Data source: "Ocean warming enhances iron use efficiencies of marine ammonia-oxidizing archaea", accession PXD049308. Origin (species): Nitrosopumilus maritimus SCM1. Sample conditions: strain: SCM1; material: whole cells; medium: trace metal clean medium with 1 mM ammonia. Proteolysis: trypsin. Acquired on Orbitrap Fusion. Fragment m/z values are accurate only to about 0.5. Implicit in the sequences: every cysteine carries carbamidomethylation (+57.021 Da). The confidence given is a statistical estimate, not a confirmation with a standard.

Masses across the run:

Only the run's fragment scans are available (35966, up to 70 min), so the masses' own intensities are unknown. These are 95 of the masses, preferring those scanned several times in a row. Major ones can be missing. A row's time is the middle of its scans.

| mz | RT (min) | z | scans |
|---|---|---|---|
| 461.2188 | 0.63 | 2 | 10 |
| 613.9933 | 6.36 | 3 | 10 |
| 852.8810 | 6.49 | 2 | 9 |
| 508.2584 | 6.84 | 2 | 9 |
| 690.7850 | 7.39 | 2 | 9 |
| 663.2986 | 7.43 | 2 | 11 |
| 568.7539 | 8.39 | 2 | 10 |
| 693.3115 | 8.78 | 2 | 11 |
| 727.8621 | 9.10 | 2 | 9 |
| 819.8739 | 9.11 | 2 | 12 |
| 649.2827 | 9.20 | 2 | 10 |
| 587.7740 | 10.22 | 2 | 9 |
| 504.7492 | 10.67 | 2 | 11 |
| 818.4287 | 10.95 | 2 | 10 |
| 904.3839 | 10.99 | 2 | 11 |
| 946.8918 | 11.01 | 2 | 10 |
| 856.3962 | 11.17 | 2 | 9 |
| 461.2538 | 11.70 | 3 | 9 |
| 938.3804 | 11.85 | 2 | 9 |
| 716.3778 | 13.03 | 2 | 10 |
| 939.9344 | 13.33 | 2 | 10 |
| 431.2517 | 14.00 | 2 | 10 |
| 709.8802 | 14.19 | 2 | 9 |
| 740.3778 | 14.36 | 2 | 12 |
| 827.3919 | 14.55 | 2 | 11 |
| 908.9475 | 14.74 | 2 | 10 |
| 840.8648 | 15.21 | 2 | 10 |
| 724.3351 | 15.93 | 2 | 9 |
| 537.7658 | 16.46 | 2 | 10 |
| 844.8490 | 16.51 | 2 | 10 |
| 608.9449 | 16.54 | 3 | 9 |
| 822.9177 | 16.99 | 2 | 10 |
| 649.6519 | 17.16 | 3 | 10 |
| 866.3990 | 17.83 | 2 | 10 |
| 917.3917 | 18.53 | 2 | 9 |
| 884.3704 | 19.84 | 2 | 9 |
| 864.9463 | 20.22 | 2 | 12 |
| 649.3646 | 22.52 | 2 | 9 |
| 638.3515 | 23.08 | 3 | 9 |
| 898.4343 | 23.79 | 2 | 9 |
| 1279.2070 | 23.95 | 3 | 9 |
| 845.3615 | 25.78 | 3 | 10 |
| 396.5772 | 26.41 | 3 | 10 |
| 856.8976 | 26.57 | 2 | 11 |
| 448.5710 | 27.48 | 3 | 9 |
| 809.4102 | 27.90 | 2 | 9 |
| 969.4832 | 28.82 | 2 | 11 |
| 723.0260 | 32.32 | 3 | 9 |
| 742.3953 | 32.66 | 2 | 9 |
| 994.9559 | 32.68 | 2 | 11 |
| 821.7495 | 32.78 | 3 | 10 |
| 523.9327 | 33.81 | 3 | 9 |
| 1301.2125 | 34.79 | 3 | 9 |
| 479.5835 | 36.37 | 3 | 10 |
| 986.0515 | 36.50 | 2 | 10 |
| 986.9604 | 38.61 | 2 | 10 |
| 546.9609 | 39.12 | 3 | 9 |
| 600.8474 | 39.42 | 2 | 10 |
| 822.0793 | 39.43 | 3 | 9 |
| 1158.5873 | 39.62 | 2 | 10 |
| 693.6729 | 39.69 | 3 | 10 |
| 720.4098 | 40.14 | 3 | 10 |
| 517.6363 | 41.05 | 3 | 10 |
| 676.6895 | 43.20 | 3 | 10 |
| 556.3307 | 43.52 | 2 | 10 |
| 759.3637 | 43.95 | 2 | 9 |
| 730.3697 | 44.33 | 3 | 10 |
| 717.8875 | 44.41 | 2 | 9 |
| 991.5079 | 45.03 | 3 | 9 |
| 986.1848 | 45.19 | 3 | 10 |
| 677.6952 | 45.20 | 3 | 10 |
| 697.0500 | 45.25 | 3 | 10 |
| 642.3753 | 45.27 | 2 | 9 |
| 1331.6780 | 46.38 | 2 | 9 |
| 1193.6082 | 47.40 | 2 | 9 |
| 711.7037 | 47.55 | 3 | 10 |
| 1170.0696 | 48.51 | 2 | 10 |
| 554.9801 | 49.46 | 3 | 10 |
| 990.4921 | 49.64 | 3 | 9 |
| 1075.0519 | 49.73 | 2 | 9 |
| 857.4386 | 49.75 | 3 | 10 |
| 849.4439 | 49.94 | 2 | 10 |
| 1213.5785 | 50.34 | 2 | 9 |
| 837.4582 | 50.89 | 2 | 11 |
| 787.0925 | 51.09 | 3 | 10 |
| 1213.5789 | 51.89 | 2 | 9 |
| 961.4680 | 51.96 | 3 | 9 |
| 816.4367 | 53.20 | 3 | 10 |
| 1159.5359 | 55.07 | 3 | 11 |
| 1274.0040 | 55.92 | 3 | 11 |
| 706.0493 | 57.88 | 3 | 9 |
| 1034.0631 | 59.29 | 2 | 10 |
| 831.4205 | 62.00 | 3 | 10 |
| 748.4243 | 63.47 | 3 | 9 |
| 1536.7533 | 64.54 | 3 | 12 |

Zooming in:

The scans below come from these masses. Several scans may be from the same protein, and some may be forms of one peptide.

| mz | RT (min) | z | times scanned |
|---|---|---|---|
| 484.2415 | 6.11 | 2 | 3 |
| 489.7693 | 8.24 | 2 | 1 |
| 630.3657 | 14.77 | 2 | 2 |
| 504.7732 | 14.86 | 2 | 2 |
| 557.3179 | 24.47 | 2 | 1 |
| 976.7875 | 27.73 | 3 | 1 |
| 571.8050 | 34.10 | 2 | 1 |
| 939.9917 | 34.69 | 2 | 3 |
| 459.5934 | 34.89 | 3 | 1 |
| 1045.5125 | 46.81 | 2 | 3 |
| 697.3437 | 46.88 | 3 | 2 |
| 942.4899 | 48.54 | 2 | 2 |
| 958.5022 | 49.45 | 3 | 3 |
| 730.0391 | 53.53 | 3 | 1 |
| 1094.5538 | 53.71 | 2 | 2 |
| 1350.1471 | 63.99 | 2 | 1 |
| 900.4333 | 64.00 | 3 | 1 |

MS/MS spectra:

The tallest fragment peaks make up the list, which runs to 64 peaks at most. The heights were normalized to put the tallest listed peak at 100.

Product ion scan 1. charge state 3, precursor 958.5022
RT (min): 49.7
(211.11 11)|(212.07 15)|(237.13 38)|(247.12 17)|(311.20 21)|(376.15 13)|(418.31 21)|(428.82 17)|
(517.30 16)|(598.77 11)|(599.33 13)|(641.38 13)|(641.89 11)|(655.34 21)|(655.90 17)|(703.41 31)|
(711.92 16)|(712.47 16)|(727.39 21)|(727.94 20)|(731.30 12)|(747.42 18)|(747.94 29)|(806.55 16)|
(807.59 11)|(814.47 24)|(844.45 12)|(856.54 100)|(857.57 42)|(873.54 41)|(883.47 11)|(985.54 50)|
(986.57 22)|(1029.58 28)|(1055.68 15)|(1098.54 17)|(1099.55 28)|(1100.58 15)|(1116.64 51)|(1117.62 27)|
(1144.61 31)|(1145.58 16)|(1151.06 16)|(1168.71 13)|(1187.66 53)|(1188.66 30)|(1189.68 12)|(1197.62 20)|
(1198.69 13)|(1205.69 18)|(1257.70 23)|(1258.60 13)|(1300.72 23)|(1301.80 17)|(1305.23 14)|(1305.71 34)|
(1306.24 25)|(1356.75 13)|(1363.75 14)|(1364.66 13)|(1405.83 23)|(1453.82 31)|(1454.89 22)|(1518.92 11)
Plausible peptides: {"TYPNVSSLKEDEPLLAMEPIEVAISK": "very likely"}
Source protein: UDP-glucose/GDP-mannose dehydrogenase (Nmar_0094, A9A133)
What each peak is: 418.31 y4, 517.30 y5, 856.54 y8, 428.82 y8 2+, 985.54 y9, 1116.64 y10, 1187.66 y11, 1300.72 y12, 1305.23 y24 2+, 1363.75 b12, 1099.55 y10-NH3, 247.12 b2-H2O, 237.13 a2, 731.30 b7-H2O or b13 2+, 857.57 y8 isotope, 986.57 y9 isotope, 1100.58 y10-NH3 isotope, 1117.62 y10 isotope, 1188.66 y11 isotope, 1301.80 y12 isotope, 1364.66 b12 isotope

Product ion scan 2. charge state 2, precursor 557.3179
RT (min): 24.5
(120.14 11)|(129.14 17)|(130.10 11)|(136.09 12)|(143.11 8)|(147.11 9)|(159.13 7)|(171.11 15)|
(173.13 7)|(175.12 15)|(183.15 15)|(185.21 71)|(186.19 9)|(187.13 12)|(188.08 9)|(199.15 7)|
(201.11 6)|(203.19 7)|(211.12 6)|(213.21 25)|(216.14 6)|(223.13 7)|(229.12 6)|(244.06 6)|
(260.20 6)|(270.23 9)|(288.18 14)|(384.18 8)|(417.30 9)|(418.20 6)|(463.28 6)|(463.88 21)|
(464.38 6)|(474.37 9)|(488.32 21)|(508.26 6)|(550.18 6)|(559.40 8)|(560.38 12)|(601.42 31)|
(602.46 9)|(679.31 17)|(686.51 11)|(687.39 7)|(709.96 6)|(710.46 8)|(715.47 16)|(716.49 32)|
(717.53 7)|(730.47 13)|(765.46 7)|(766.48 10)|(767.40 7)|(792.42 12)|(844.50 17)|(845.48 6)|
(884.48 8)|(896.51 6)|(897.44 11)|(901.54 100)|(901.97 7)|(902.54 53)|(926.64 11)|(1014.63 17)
Plausible peptides: {"VLGNELAEIR": "near certain"}
Source protein: SNF7 protein (Nmar_0029, A9A520)
What each peak is: 175.12 y1, 288.18 y2, 417.30 y3, 488.32 y4, 601.42 y5, 730.47 y6, 844.50 y7, 901.54 y8, 1014.63 y9, 213.21 b2, 270.23 b3, 384.18 b4, 884.48 y8-NH3, 185.21 a2, 602.46 y5 isotope, 845.48 y7 isotope

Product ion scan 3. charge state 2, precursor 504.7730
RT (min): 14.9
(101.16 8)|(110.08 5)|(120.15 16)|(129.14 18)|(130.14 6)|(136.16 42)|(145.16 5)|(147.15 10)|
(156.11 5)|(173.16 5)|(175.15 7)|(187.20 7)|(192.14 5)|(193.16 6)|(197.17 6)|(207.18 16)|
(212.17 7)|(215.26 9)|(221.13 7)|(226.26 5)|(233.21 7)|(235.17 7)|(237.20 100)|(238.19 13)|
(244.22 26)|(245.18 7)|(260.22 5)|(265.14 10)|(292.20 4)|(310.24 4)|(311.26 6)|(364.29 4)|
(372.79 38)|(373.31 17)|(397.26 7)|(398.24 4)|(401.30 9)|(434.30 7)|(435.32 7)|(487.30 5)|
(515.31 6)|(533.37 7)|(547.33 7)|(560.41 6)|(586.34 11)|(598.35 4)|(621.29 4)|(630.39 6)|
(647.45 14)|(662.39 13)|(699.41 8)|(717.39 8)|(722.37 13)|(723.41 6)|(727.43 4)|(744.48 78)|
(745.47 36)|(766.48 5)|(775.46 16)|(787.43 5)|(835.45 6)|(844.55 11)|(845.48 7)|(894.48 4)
Plausible peptides: {"TYPNVSSLK": "near certain"}
Source protein: UDP-glucose/GDP-mannose dehydrogenase (Nmar_0094, A9A133)
What each peak is: 147.15 y1, 260.22 y2, 434.30 y4, 533.37 y5, 647.45 y6, 744.48 y7, 372.79 y7 2+, 265.14 b2, 662.39 b6, 129.14 y1-H2O, 515.31 y5-H2O, 630.39 y6-NH3, 727.43 y7-NH3, 844.55 b8-H2O, 237.20 a2, 547.33 a5, 136.16 immonium Y, 745.47 y7 isotope

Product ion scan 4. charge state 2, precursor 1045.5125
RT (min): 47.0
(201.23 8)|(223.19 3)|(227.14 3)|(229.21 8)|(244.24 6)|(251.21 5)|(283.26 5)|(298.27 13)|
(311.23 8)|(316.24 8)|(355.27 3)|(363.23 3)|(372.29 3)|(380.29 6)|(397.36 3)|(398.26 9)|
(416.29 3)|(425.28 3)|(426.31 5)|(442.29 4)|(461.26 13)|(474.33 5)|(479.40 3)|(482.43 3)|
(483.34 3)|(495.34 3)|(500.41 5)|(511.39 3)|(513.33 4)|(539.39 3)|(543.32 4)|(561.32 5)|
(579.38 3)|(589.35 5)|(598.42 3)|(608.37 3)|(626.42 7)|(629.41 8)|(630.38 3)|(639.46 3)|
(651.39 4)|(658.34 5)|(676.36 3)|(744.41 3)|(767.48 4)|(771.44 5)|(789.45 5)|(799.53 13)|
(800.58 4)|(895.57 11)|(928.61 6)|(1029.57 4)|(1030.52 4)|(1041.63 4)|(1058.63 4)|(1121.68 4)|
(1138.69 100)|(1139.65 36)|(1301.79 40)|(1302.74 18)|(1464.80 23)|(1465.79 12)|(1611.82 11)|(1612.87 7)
Plausible peptides: {"DISYFYYPLEGIEQQPK": "near certain"}
Source protein: UDP-glucose/GDP-mannose dehydrogenase (Nmar_0094, A9A133)
What each peak is: 244.24 y2, 372.29 y3, 500.41 y4, 629.41 y5, 799.53 y7, 928.61 y8, 1041.63 y9, 1138.69 y10, 1301.79 y11, 651.39 y11 2+, 1464.80 y12, 1611.82 y13, 229.21 b2, 316.24 b3, 479.40 b4, 626.42 b5, 789.45 b6, 227.14 y2-NH3, 355.27 y3-NH3, 482.43 y4-H2O, 483.34 y4-NH3, 1121.68 y10-NH3, 298.27 b3-H2O, 461.26 b4-H2O, 608.37 b5-H2O, 771.44 b6-H2O, 201.23 a2, 598.42 a5, 630.38 y5 isotope, 800.58 y7 isotope, 1139.65 y10 isotope, 1302.74 y11 isotope, 1465.79 y12 isotope, 1612.87 y13 isotope

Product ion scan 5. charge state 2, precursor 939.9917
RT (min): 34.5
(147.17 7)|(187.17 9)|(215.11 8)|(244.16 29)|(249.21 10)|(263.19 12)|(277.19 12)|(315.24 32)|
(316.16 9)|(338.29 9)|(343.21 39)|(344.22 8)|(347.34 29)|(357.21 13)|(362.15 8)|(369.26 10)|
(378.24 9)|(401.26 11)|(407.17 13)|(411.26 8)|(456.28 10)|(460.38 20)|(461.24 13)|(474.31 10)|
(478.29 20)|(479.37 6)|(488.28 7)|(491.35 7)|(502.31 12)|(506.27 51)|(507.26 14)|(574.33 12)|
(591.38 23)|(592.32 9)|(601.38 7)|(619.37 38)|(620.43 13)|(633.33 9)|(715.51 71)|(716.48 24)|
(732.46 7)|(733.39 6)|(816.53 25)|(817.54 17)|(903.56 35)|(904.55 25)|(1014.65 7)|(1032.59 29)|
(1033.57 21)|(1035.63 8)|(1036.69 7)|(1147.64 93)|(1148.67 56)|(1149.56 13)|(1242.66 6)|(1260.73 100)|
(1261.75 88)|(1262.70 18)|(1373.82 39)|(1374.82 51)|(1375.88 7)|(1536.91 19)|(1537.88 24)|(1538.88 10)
Plausible peptides: {"GADVYIIDESTPSAISLK": "near certain"}
Source protein: UDP-glucose/GDP-mannose dehydrogenase (Nmar_0094, A9A133)
What each peak is: 147.17 y1, 347.34 y3, 460.38 y4, 715.51 y7, 816.53 y8, 903.56 y9, 1032.59 y10, 1147.64 y11, 574.33 y11 2+, 1260.73 y12, 1373.82 y13, 1536.91 y14, 244.16 b3, 343.21 b4, 506.27 b5, 619.37 b6, 732.46 b7, 1014.65 y10-H2O, 1242.66 y12-H2O, 488.28 b5-H2O, 315.24 a4, 478.29 a5, 591.38 a6, 507.26 b5 isotope, 620.43 b6 isotope, 716.48 y7 isotope, 904.55 y9 isotope, 1033.57 y10 isotope, 1148.67 y11 isotope

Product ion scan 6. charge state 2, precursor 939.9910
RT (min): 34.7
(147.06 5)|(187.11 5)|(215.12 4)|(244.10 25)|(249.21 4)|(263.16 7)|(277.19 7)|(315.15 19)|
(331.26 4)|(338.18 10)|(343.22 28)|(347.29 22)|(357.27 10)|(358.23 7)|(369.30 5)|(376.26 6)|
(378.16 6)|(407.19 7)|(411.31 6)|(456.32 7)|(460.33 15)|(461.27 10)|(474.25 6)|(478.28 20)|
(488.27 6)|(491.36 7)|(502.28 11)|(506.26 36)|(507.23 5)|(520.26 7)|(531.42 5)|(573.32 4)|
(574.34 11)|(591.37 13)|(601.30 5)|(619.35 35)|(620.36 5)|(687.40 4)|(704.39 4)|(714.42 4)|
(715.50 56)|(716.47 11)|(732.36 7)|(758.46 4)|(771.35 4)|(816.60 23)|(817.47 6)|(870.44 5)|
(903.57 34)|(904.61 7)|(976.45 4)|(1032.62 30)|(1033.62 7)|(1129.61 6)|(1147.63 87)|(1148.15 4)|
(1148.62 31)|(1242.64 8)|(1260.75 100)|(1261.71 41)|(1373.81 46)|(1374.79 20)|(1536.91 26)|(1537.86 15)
Same precursor as scan 5 and at about the same time. Shared peaks include that scan's y8, y9, y10, y11, y11 2+, y12, y13 and y14.
Plausible peptides: {"GADVYIIDESTPSAISLK": "near certain"}
Source protein: UDP-glucose/GDP-mannose dehydrogenase (Nmar_0094, A9A133)
What each peak is: 147.06 y1, 347.29 y3, 460.33 y4, 531.42 y5, 715.50 y7, 816.60 y8, 903.57 y9, 1032.62 y10, 1147.63 y11, 574.34 y11 2+, 1260.75 y12, 1373.81 y13, 687.40 y13 2+, 1536.91 y14, 244.10 b3, 343.22 b4, 506.26 b5, 619.35 b6, 732.36 b7, 976.45 b9, 1129.61 y11-H2O, 1242.64 y12-H2O, 488.27 b5-H2O, 601.30 b6-H2O, 714.42 b7-H2O, 315.15 a4, 478.28 a5, 591.37 a6, 704.39 a7, 507.23 b5 isotope, 620.36 b6 isotope, 716.47 y7 isotope, 817.47 y8 isotope, 904.61 y9 isotope, 1033.62 y10 isotope, 1374.79 y13 isotope, 1537.86 y14 isotope

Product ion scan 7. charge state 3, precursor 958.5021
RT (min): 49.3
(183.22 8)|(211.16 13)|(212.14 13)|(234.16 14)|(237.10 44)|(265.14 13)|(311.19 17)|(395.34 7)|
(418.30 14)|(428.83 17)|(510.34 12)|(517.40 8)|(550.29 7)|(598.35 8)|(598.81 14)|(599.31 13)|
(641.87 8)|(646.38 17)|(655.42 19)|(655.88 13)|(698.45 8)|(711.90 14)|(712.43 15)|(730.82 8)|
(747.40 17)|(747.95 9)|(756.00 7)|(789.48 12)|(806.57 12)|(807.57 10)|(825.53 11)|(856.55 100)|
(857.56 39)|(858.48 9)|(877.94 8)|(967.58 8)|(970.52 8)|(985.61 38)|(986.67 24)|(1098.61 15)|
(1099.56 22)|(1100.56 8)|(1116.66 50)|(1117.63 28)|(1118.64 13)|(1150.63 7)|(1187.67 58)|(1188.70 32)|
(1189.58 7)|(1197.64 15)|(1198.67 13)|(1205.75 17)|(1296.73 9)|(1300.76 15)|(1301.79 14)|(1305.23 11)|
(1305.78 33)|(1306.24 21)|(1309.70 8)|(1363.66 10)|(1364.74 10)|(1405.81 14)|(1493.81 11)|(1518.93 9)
Same precursor as scan 1 and at about the same time. The peaks in common include scan 1's y5, y8, y8 2+, y9, y10, y11, y12 and y24 2+.
Plausible peptides: {"TYPNVSSLKEDEPLLAMEPIEVAISK": "near certain"}
Source protein: UDP-glucose/GDP-mannose dehydrogenase (Nmar_0094, A9A133)
What each peak is: 234.16 y2, 418.30 y4, 517.40 y5, 646.38 y6, 856.55 y8, 428.83 y8 2+, 985.61 y9, 1116.66 y10, 1187.67 y11, 1300.76 y12, 756.00 y14 2+, 877.94 y16 2+, 1305.23 y24 2+, 265.14 b2, 1363.66 b12, 730.82 b13 2+, 967.58 y9-H2O, 1098.61 y10-H2O, 1099.56 y10-NH3, 641.87 y12-H2O 2+, 698.45 y13-H2O 2+, 237.10 a2, 857.56 y8 isotope, 986.67 y9 isotope, 1100.56 y10-NH3 isotope, 1117.63 y10 isotope, 1188.70 y11 isotope, 1301.79 y12 isotope, 1364.74 b12 isotope

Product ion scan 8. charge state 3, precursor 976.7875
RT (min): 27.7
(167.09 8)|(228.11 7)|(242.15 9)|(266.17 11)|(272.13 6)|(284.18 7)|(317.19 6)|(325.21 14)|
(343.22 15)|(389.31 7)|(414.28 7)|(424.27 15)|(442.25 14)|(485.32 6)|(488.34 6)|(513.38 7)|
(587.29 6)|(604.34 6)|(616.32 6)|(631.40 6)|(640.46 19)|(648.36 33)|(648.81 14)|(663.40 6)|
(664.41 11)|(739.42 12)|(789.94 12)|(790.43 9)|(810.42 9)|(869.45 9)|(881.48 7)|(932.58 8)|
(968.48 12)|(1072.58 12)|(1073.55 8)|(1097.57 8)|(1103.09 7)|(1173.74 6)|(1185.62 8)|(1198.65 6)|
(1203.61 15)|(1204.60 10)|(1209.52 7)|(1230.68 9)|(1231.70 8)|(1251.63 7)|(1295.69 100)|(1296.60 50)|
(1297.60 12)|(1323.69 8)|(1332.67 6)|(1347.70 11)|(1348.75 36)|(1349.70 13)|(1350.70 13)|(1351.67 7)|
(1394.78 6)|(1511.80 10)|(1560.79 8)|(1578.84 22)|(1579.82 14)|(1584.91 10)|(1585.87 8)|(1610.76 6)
Plausible peptides: {"EAAAVAESSAGQMFPSVPTESAASTESTSK": "near certain"}
Source protein: SNF7 protein (Nmar_0029, A9A520)
What each peak is: 739.42 y7, 810.42 y8, 881.48 y9, 968.48 y10, 1097.57 y11, 1198.65 y12, 1295.69 y13, 648.36 y13 2+, 1394.78 y14, 1578.84 y16, 789.94 y16 2+, 272.13 b3, 343.22 b4, 442.25 b5, 513.38 b6, 1072.58 b12, 1203.61 b13, 317.19 y3-H2O, 1560.79 y16-H2O, 325.21 b4-H2O, 424.27 b5-H2O, 869.45 b10-H2O, 1185.62 b13-H2O, 1332.67 b14-H2O, 414.28 a5, 1073.55 b12 isotope, 1204.60 b13 isotope, 1296.60 y13 isotope, 1579.82 y16 isotope

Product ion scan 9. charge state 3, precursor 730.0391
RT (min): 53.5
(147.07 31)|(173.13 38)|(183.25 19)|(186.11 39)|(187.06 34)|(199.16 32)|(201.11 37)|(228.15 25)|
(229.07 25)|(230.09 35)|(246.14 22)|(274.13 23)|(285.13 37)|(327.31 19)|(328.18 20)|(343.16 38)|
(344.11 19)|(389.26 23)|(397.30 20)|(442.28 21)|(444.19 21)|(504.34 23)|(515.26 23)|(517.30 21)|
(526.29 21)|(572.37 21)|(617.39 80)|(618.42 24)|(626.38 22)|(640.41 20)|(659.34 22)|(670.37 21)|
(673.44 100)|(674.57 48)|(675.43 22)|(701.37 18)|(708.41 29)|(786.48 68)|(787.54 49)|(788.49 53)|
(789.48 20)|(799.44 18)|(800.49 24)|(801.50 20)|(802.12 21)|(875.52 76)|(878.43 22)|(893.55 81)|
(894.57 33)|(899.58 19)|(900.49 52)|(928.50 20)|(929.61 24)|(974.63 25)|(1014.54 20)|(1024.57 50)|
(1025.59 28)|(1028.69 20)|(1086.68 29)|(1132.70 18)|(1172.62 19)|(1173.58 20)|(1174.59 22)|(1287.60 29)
Plausible peptides: {"SLGSSFEGANTLMYLINGSVK": "very likely"}
Source protein: UDP-glucose/GDP-mannose dehydrogenase (Nmar_0094, A9A133)
What each peak is: 147.07 y1, 246.14 y2, 504.34 y5, 617.39 y6, 893.55 y8, 1024.57 y9, 201.11 b2, 708.41 b7, 526.29 b11 2+, 786.48 b15 2+, 928.50 b18 2+, 228.15 y2-H2O, 875.52 y8-H2O, 517.30 b11-H2O 2+, 173.13 a2, 230.09 a3, 618.42 y6 isotope, 894.57 y8 isotope, 1025.59 y9 isotope

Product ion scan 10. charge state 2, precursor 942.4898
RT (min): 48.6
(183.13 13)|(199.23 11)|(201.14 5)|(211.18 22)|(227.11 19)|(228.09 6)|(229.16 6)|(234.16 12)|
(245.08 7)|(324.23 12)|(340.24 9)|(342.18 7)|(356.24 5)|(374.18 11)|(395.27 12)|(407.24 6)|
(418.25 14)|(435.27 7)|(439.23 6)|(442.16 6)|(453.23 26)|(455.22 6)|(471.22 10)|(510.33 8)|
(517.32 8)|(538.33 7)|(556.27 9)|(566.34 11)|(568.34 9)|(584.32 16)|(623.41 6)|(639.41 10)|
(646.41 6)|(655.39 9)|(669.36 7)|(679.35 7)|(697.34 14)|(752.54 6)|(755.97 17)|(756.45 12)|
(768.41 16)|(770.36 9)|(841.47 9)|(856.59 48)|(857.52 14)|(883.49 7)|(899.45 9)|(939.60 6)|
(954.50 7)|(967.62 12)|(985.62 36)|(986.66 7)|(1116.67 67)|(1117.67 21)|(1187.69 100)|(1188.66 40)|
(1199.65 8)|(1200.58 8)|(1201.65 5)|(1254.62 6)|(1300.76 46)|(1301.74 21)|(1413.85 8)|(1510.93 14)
Compared with scan 7, the neutral mass is about 989.52 Da lighter. Shared peaks include scan 7's y5, y6, y8, y9, y10, y11, y12 and y14 2+. Shifted by that mass: that scan's b12 to 374.18 (b3 here).
Plausible peptides: {"EDEPLLAMEPIEVAISK": "near certain"}
Source protein: UDP-glucose/GDP-mannose dehydrogenase (Nmar_0094, A9A133)
What each peak is: 234.16 y2, 418.25 y4, 517.32 y5, 646.41 y6, 856.59 y8, 985.62 y9, 1116.67 y10, 1187.69 y11, 1300.76 y12, 1413.85 y13, 1510.93 y14, 755.97 y14 2+, 245.08 b2, 374.18 b3, 471.22 b4, 584.32 b5, 697.34 b6, 768.41 b7, 899.45 b8, 967.62 y9-H2O, 227.11 b2-H2O, 356.24 b3-H2O, 453.23 b4-H2O, 566.34 b5-H2O, 679.35 b6-H2O, 556.27 a5, 669.36 a6, 857.52 y8 isotope, 986.66 y9 isotope, 1117.67 y10 isotope, 1188.66 y11 isotope, 1301.74 y12 isotope

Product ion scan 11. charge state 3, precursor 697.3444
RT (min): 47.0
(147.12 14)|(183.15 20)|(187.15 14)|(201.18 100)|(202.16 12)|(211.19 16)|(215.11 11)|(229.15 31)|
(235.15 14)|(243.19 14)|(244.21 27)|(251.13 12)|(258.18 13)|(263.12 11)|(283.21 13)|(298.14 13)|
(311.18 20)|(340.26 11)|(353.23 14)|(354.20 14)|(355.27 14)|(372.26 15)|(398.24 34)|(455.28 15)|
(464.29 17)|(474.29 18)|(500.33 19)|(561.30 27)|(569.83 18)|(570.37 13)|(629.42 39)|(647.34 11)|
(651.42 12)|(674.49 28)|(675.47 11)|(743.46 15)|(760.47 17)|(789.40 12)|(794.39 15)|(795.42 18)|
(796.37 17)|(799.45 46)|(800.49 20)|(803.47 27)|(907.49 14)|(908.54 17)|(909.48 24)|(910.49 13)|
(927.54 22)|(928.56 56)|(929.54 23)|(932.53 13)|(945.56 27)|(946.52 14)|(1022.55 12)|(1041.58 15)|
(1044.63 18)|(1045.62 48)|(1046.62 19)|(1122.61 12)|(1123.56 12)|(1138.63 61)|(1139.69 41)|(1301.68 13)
Same neutral mass as scan 4, in a different charge state and at about the same time. Shared peaks include scan 4's y4, y5, y7, y8, y9, y10, y11 and y11 2+.
Plausible peptides: {"DISYFYYPLEGIEQQPK": "near certain"}
Source protein: UDP-glucose/GDP-mannose dehydrogenase (Nmar_0094, A9A133)
What each peak is: 147.12 y1, 244.21 y2, 372.26 y3, 500.33 y4, 629.42 y5, 799.45 y7, 928.56 y8, 1041.58 y9, 1138.63 y10, 569.83 y10 2+, 1301.68 y11, 651.42 y11 2+, 229.15 b2, 789.40 b6, 355.27 y3-NH3, 211.19 b2-H2O, 298.14 b3-H2O, 201.18 a2, 800.49 y7 isotope, 929.54 y8 isotope, 1139.69 y10 isotope

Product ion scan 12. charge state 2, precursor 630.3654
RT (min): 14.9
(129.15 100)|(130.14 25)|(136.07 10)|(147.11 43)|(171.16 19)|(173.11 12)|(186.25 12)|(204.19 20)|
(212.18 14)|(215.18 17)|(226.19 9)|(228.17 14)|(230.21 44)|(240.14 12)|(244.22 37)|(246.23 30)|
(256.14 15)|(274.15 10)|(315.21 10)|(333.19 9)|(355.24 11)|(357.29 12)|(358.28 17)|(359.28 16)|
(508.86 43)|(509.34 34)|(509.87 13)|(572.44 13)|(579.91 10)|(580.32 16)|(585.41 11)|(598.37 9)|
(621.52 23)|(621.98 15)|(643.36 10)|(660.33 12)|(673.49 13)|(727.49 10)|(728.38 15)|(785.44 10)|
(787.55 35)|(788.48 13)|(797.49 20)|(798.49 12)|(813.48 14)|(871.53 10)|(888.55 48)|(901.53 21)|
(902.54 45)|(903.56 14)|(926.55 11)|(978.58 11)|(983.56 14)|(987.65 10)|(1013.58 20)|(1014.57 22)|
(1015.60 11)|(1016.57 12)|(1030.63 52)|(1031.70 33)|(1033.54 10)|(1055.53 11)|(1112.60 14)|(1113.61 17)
Plausible peptides: {"TKQDSDLIIVK": "near certain"}
Source protein: UDP-glucose/GDP-mannose dehydrogenase (Nmar_0094, A9A133)
What each peak is: 147.11 y1, 246.23 y2, 359.28 y3, 585.41 y5, 787.55 y7, 902.54 y8, 1030.63 y9, 579.91 y10 2+, 230.21 b2, 358.28 b3, 901.53 b8, 1014.57 b9, 1113.61 b10, 129.15 y1-H2O, 228.17 y2-H2O, 1013.58 y9-NH3, 212.18 b2-H2O, 621.52 prec-H2O 2+, 903.56 y8 isotope, 1015.60 b9 isotope, 1031.70 y9 isotope

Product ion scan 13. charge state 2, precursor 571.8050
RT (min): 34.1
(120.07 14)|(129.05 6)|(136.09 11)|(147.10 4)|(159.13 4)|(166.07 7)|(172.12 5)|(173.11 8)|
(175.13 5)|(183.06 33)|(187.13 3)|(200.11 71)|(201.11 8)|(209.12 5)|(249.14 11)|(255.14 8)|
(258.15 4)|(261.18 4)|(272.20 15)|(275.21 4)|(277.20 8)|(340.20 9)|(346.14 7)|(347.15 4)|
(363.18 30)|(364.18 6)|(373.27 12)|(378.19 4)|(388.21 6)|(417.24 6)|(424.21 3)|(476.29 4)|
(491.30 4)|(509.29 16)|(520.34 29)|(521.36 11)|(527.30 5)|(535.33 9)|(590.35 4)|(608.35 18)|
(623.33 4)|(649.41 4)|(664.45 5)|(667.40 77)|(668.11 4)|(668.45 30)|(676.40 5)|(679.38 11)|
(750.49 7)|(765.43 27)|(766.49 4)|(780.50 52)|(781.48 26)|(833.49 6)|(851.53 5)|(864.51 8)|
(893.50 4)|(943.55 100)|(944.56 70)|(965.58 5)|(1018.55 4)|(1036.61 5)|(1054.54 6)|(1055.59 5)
Plausible peptides: {"AQYLFFTPR": "near certain"}
Source protein: UDP-glucose/GDP-mannose dehydrogenase (Nmar_0094, A9A133)
What each peak is: 175.13 y1, 272.20 y2, 373.27 y3, 520.34 y4, 667.40 y5, 780.50 y6, 943.55 y7, 200.11 b2, 363.18 b3, 476.29 b4, 623.33 b5, 255.14 y2-NH3, 649.41 y5-H2O, 1054.54 y8-NH3, 183.06 b2-NH3, 346.14 b3-NH3, 172.12 a2, 120.07 immonium F, 136.09 immonium Y, 364.18 b3 isotope, 521.36 y4 isotope, 781.48 y6 isotope, 944.56 y7 isotope

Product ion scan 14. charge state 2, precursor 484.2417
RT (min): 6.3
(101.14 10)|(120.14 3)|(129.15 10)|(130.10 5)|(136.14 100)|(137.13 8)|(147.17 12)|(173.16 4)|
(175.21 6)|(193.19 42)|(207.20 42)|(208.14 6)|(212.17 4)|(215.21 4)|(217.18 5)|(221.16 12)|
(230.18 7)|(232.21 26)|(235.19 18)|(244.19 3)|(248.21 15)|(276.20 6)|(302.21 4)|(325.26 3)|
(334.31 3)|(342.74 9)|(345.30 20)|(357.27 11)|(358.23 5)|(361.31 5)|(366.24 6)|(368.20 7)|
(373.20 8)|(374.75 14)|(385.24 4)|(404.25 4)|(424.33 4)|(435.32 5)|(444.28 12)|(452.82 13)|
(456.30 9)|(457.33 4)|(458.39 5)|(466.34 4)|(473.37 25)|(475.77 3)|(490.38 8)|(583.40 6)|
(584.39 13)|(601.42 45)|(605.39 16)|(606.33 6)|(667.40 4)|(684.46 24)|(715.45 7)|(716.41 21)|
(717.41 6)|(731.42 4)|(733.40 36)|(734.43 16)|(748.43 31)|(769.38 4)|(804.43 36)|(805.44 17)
Plausible peptides: {"YAQDEITK": "near certain"}
Source protein: UDP-glucose/GDP-mannose dehydrogenase (Nmar_0094, A9A133)
What each peak is: 147.17 y1, 248.21 y2, 361.31 y3, 490.38 y4, 605.39 y5, 733.40 y6, 804.43 y7, 235.19 b2, 129.15 y1-H2O, 230.18 y2-H2O, 473.37 y4-NH3, 715.45 y6-H2O, 716.41 y6-NH3, 217.18 b2-H2O, 345.30 b3-H2O, 207.20 a2, 606.33 y5 isotope, 717.41 y6-NH3 isotope, 734.43 y6 isotope, 805.44 y7 isotope

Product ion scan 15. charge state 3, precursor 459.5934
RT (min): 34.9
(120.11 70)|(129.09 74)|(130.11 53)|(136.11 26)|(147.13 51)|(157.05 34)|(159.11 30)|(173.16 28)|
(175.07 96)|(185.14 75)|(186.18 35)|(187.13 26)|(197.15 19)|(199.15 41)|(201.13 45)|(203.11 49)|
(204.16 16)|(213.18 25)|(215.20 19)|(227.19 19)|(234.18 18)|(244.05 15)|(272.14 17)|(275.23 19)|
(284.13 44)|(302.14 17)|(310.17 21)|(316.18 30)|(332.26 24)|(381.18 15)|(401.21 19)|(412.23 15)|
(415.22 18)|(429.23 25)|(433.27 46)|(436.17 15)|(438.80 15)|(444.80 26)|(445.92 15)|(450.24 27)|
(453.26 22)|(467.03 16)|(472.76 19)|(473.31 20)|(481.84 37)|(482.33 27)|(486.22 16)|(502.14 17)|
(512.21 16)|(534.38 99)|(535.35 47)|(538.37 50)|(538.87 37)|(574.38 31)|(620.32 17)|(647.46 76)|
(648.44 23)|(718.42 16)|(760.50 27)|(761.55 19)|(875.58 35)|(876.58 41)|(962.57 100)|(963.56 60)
Plausible peptides: {"DSVLSDLLTTGKK": "near certain"}
Source protein: UDP-glucose/GDP-mannose dehydrogenase (Nmar_0094, A9A133)
What each peak is: 147.13 y1, 275.23 y2, 332.26 y3, 433.27 y4, 534.38 y5, 647.46 y6, 760.50 y7, 875.58 y8, 962.57 y9, 481.84 y9 2+, 538.37 y10 2+, 203.11 b2, 302.14 b3, 415.22 b4, 185.14 b2-H2O, 284.13 b3-H2O, 175.07 a2, 472.76 b9 2+ or y9-H2O 2+, 535.35 y5 isotope, 648.44 y6 isotope, 963.56 y9 isotope

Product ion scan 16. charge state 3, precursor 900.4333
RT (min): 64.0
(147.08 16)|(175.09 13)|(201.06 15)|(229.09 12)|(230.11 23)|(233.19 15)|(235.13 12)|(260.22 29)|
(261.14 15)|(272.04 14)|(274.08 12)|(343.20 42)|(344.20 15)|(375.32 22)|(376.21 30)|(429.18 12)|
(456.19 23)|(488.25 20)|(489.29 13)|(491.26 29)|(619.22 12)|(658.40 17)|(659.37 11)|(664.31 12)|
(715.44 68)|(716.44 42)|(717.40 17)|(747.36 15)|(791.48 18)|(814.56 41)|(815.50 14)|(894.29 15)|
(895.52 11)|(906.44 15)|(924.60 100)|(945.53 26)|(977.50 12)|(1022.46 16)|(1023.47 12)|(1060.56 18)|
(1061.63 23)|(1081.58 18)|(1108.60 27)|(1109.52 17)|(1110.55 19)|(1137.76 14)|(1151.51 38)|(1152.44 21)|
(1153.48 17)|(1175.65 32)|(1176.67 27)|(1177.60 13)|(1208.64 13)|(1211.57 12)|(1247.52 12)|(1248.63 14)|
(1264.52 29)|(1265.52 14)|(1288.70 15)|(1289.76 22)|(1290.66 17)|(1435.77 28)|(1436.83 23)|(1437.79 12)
Plausible peptides: {"NDLSSDDFQEIFLDDMVGGLLDLK": "near certain"}
Source protein: UDP-glucose/GDP-mannose dehydrogenase (Nmar_0094, A9A133)
What each peak is: 147.08 y1, 260.22 y2, 375.32 y3, 488.25 y4, 658.40 y6, 715.44 y7, 814.56 y8, 945.53 y9, 1060.56 y10, 1175.65 y11, 1288.70 y12, 1435.77 y13, 977.50 y17 2+, 230.11 b2, 343.20 b3, 747.36 b7, 894.29 b8, 1022.46 b9, 1151.51 b10, 1264.52 b11, 1247.52 b11-NH3, 1211.57 b22-H2O 2+, 815.50 y8 isotope, 1023.47 b9 isotope, 1152.44 b10 isotope, 1176.67 y11 isotope, 1265.52 b11 isotope, 1436.83 y13 isotope

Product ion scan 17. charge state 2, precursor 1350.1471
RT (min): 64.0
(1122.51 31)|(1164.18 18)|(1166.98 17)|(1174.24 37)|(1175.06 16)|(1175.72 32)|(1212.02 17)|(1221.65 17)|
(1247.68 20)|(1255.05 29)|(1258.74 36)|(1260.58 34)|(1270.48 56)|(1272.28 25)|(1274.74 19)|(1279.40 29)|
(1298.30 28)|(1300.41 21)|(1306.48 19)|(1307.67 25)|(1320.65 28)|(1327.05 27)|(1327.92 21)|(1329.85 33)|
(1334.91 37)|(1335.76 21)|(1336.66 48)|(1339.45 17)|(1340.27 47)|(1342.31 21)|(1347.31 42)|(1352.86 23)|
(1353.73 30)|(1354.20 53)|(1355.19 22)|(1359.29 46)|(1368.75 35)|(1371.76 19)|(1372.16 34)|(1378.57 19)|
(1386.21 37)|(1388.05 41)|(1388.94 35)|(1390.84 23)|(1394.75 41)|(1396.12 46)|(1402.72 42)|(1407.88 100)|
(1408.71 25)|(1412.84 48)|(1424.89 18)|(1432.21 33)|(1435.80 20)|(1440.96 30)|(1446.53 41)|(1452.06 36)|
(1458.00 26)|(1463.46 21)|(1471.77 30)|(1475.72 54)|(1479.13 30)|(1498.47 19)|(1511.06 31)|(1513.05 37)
Plausible peptides: {"NDLSSDDFQEIFLDDMVGGLLDLK": "toss-up"}
Source protein: UDP-glucose/GDP-mannose dehydrogenase (Nmar_0094, A9A133), if the peptide is right
What each peak is: 1175.72 y11, 1435.80 y13

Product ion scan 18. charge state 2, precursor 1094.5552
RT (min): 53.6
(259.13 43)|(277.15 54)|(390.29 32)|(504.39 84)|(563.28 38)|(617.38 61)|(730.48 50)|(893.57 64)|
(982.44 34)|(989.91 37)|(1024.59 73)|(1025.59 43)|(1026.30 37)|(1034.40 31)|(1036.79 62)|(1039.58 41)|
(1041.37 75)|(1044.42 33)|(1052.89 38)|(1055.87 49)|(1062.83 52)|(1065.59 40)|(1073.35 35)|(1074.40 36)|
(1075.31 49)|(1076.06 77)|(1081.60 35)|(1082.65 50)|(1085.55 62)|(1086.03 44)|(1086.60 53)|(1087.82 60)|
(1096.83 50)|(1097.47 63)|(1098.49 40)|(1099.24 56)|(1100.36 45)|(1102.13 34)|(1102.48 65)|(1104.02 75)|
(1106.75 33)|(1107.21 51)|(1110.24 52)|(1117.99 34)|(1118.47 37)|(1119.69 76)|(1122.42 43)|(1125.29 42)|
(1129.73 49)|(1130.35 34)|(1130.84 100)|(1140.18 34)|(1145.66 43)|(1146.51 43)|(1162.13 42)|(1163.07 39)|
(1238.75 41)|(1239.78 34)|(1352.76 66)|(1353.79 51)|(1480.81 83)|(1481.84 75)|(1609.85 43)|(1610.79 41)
The same neutral mass as scan 9, at another charge and at about the same time. The peaks in common include scan 9's y5, y6, y8 and y9.
Plausible peptides: {"SLGSSFEGANTLMYLINGSVK": "near certain"}
Source protein: UDP-glucose/GDP-mannose dehydrogenase (Nmar_0094, A9A133)
What each peak is: 390.29 y4, 504.39 y5, 617.38 y6, 730.48 y7, 893.57 y8, 1024.59 y9, 1238.75 y11, 1352.76 y12, 1480.81 y14, 1609.85 y15, 1085.55 prec-H2O 2+, 1025.59 y9 isotope, 1239.78 y11 isotope, 1353.79 y12 isotope, 1481.84 y14 isotope, 1610.79 y15 isotope

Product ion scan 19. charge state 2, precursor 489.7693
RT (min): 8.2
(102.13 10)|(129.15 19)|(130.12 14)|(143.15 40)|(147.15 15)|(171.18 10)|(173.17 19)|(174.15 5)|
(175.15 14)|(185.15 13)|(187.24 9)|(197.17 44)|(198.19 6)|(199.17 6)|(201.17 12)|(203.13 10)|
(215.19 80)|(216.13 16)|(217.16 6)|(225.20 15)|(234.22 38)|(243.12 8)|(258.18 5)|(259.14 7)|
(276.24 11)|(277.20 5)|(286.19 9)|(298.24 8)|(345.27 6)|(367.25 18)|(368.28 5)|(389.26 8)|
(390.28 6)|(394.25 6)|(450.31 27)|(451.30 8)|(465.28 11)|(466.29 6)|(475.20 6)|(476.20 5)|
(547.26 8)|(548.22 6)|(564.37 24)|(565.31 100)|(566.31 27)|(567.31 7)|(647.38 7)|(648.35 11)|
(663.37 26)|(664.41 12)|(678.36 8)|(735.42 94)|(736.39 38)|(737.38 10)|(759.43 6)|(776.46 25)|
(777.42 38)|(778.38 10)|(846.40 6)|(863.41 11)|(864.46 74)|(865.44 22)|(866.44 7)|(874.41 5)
Plausible peptides: {"TTIVVACSK": "near certain"}
Source protein: UDP-glucose/GDP-mannose dehydrogenase (Nmar_0094, A9A133)
What each peak is: 147.15 y1, 234.22 y2, 394.25 y3, 465.28 y4, 564.37 y5, 663.37 y6, 776.46 y7, 203.13 b2, 129.15 y1-H2O, 547.26 y5-NH3, 759.43 y7-NH3, 185.15 b2-H2O, 298.24 b3-H2O, 175.15 a2, 664.41 y6 isotope

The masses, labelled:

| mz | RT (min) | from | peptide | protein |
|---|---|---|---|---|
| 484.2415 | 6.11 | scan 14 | YAQDEITK | UDP-glucose/GDP-mannose dehydrogenase (A9A133) |
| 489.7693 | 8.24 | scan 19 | TTIVVACSK | UDP-glucose/GDP-mannose dehydrogenase (A9A133) |
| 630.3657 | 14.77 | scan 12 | TKQDSDLIIVK | UDP-glucose/GDP-mannose dehydrogenase (A9A133) |
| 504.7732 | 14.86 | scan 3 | TYPNVSSLK | UDP-glucose/GDP-mannose dehydrogenase (A9A133) |
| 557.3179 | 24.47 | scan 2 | VLGNELAEIR | SNF7 protein (A9A520) |
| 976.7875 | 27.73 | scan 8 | EAAAVAESSAGQMFPSVPTESAASTESTSK | SNF7 protein (A9A520) |
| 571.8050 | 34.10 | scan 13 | AQYLFFTPR | UDP-glucose/GDP-mannose dehydrogenase (A9A133) |
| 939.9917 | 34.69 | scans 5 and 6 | GADVYIIDESTPSAISLK | UDP-glucose/GDP-mannose dehydrogenase (A9A133) |
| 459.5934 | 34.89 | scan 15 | DSVLSDLLTTGKK | UDP-glucose/GDP-mannose dehydrogenase (A9A133) |
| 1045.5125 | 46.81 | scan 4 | DISYFYYPLEGIEQQPK | UDP-glucose/GDP-mannose dehydrogenase (A9A133) |
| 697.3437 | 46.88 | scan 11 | DISYFYYPLEGIEQQPK | UDP-glucose/GDP-mannose dehydrogenase (A9A133) |
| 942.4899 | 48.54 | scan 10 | EDEPLLAMEPIEVAISK | UDP-glucose/GDP-mannose dehydrogenase (A9A133) |
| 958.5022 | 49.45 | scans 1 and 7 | TYPNVSSLKEDEPLLAMEPIEVAISK | UDP-glucose/GDP-mannose dehydrogenase (A9A133) |
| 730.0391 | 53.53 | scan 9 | SLGSSFEGANTLMYLINGSVK | UDP-glucose/GDP-mannose dehydrogenase (A9A133) |
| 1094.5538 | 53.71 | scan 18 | SLGSSFEGANTLMYLINGSVK | UDP-glucose/GDP-mannose dehydrogenase (A9A133) |
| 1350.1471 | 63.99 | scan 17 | NDLSSDDFQEIFLDDMVGGLLDLK (uncertain) | UDP-glucose/GDP-mannose dehydrogenase (A9A133), if the peptide is right |
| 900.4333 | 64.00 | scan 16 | NDLSSDDFQEIFLDDMVGGLLDLK | UDP-glucose/GDP-mannose dehydrogenase (A9A133) |

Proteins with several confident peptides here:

- Scans 1, 3, 4, 5, 6, 7, 9, 10, 11, 12, 13, 14, 15, 16, 18 and 19: 12 peptides of UDP-glucose/GDP-mannose dehydrogenase (Nmar_0094, A9A133). These scans cover residues 26-43, 49-83, 141-157, 167-179, 213-265, 343-351 and 360-370 of its 379 residues. Scan 17 may belong here too.
- Scans 2 and 8: 2 peptides of SNF7 protein (Nmar_0029, A9A520). These scans cover residues 80-89 and 184-213 of its 215 residues.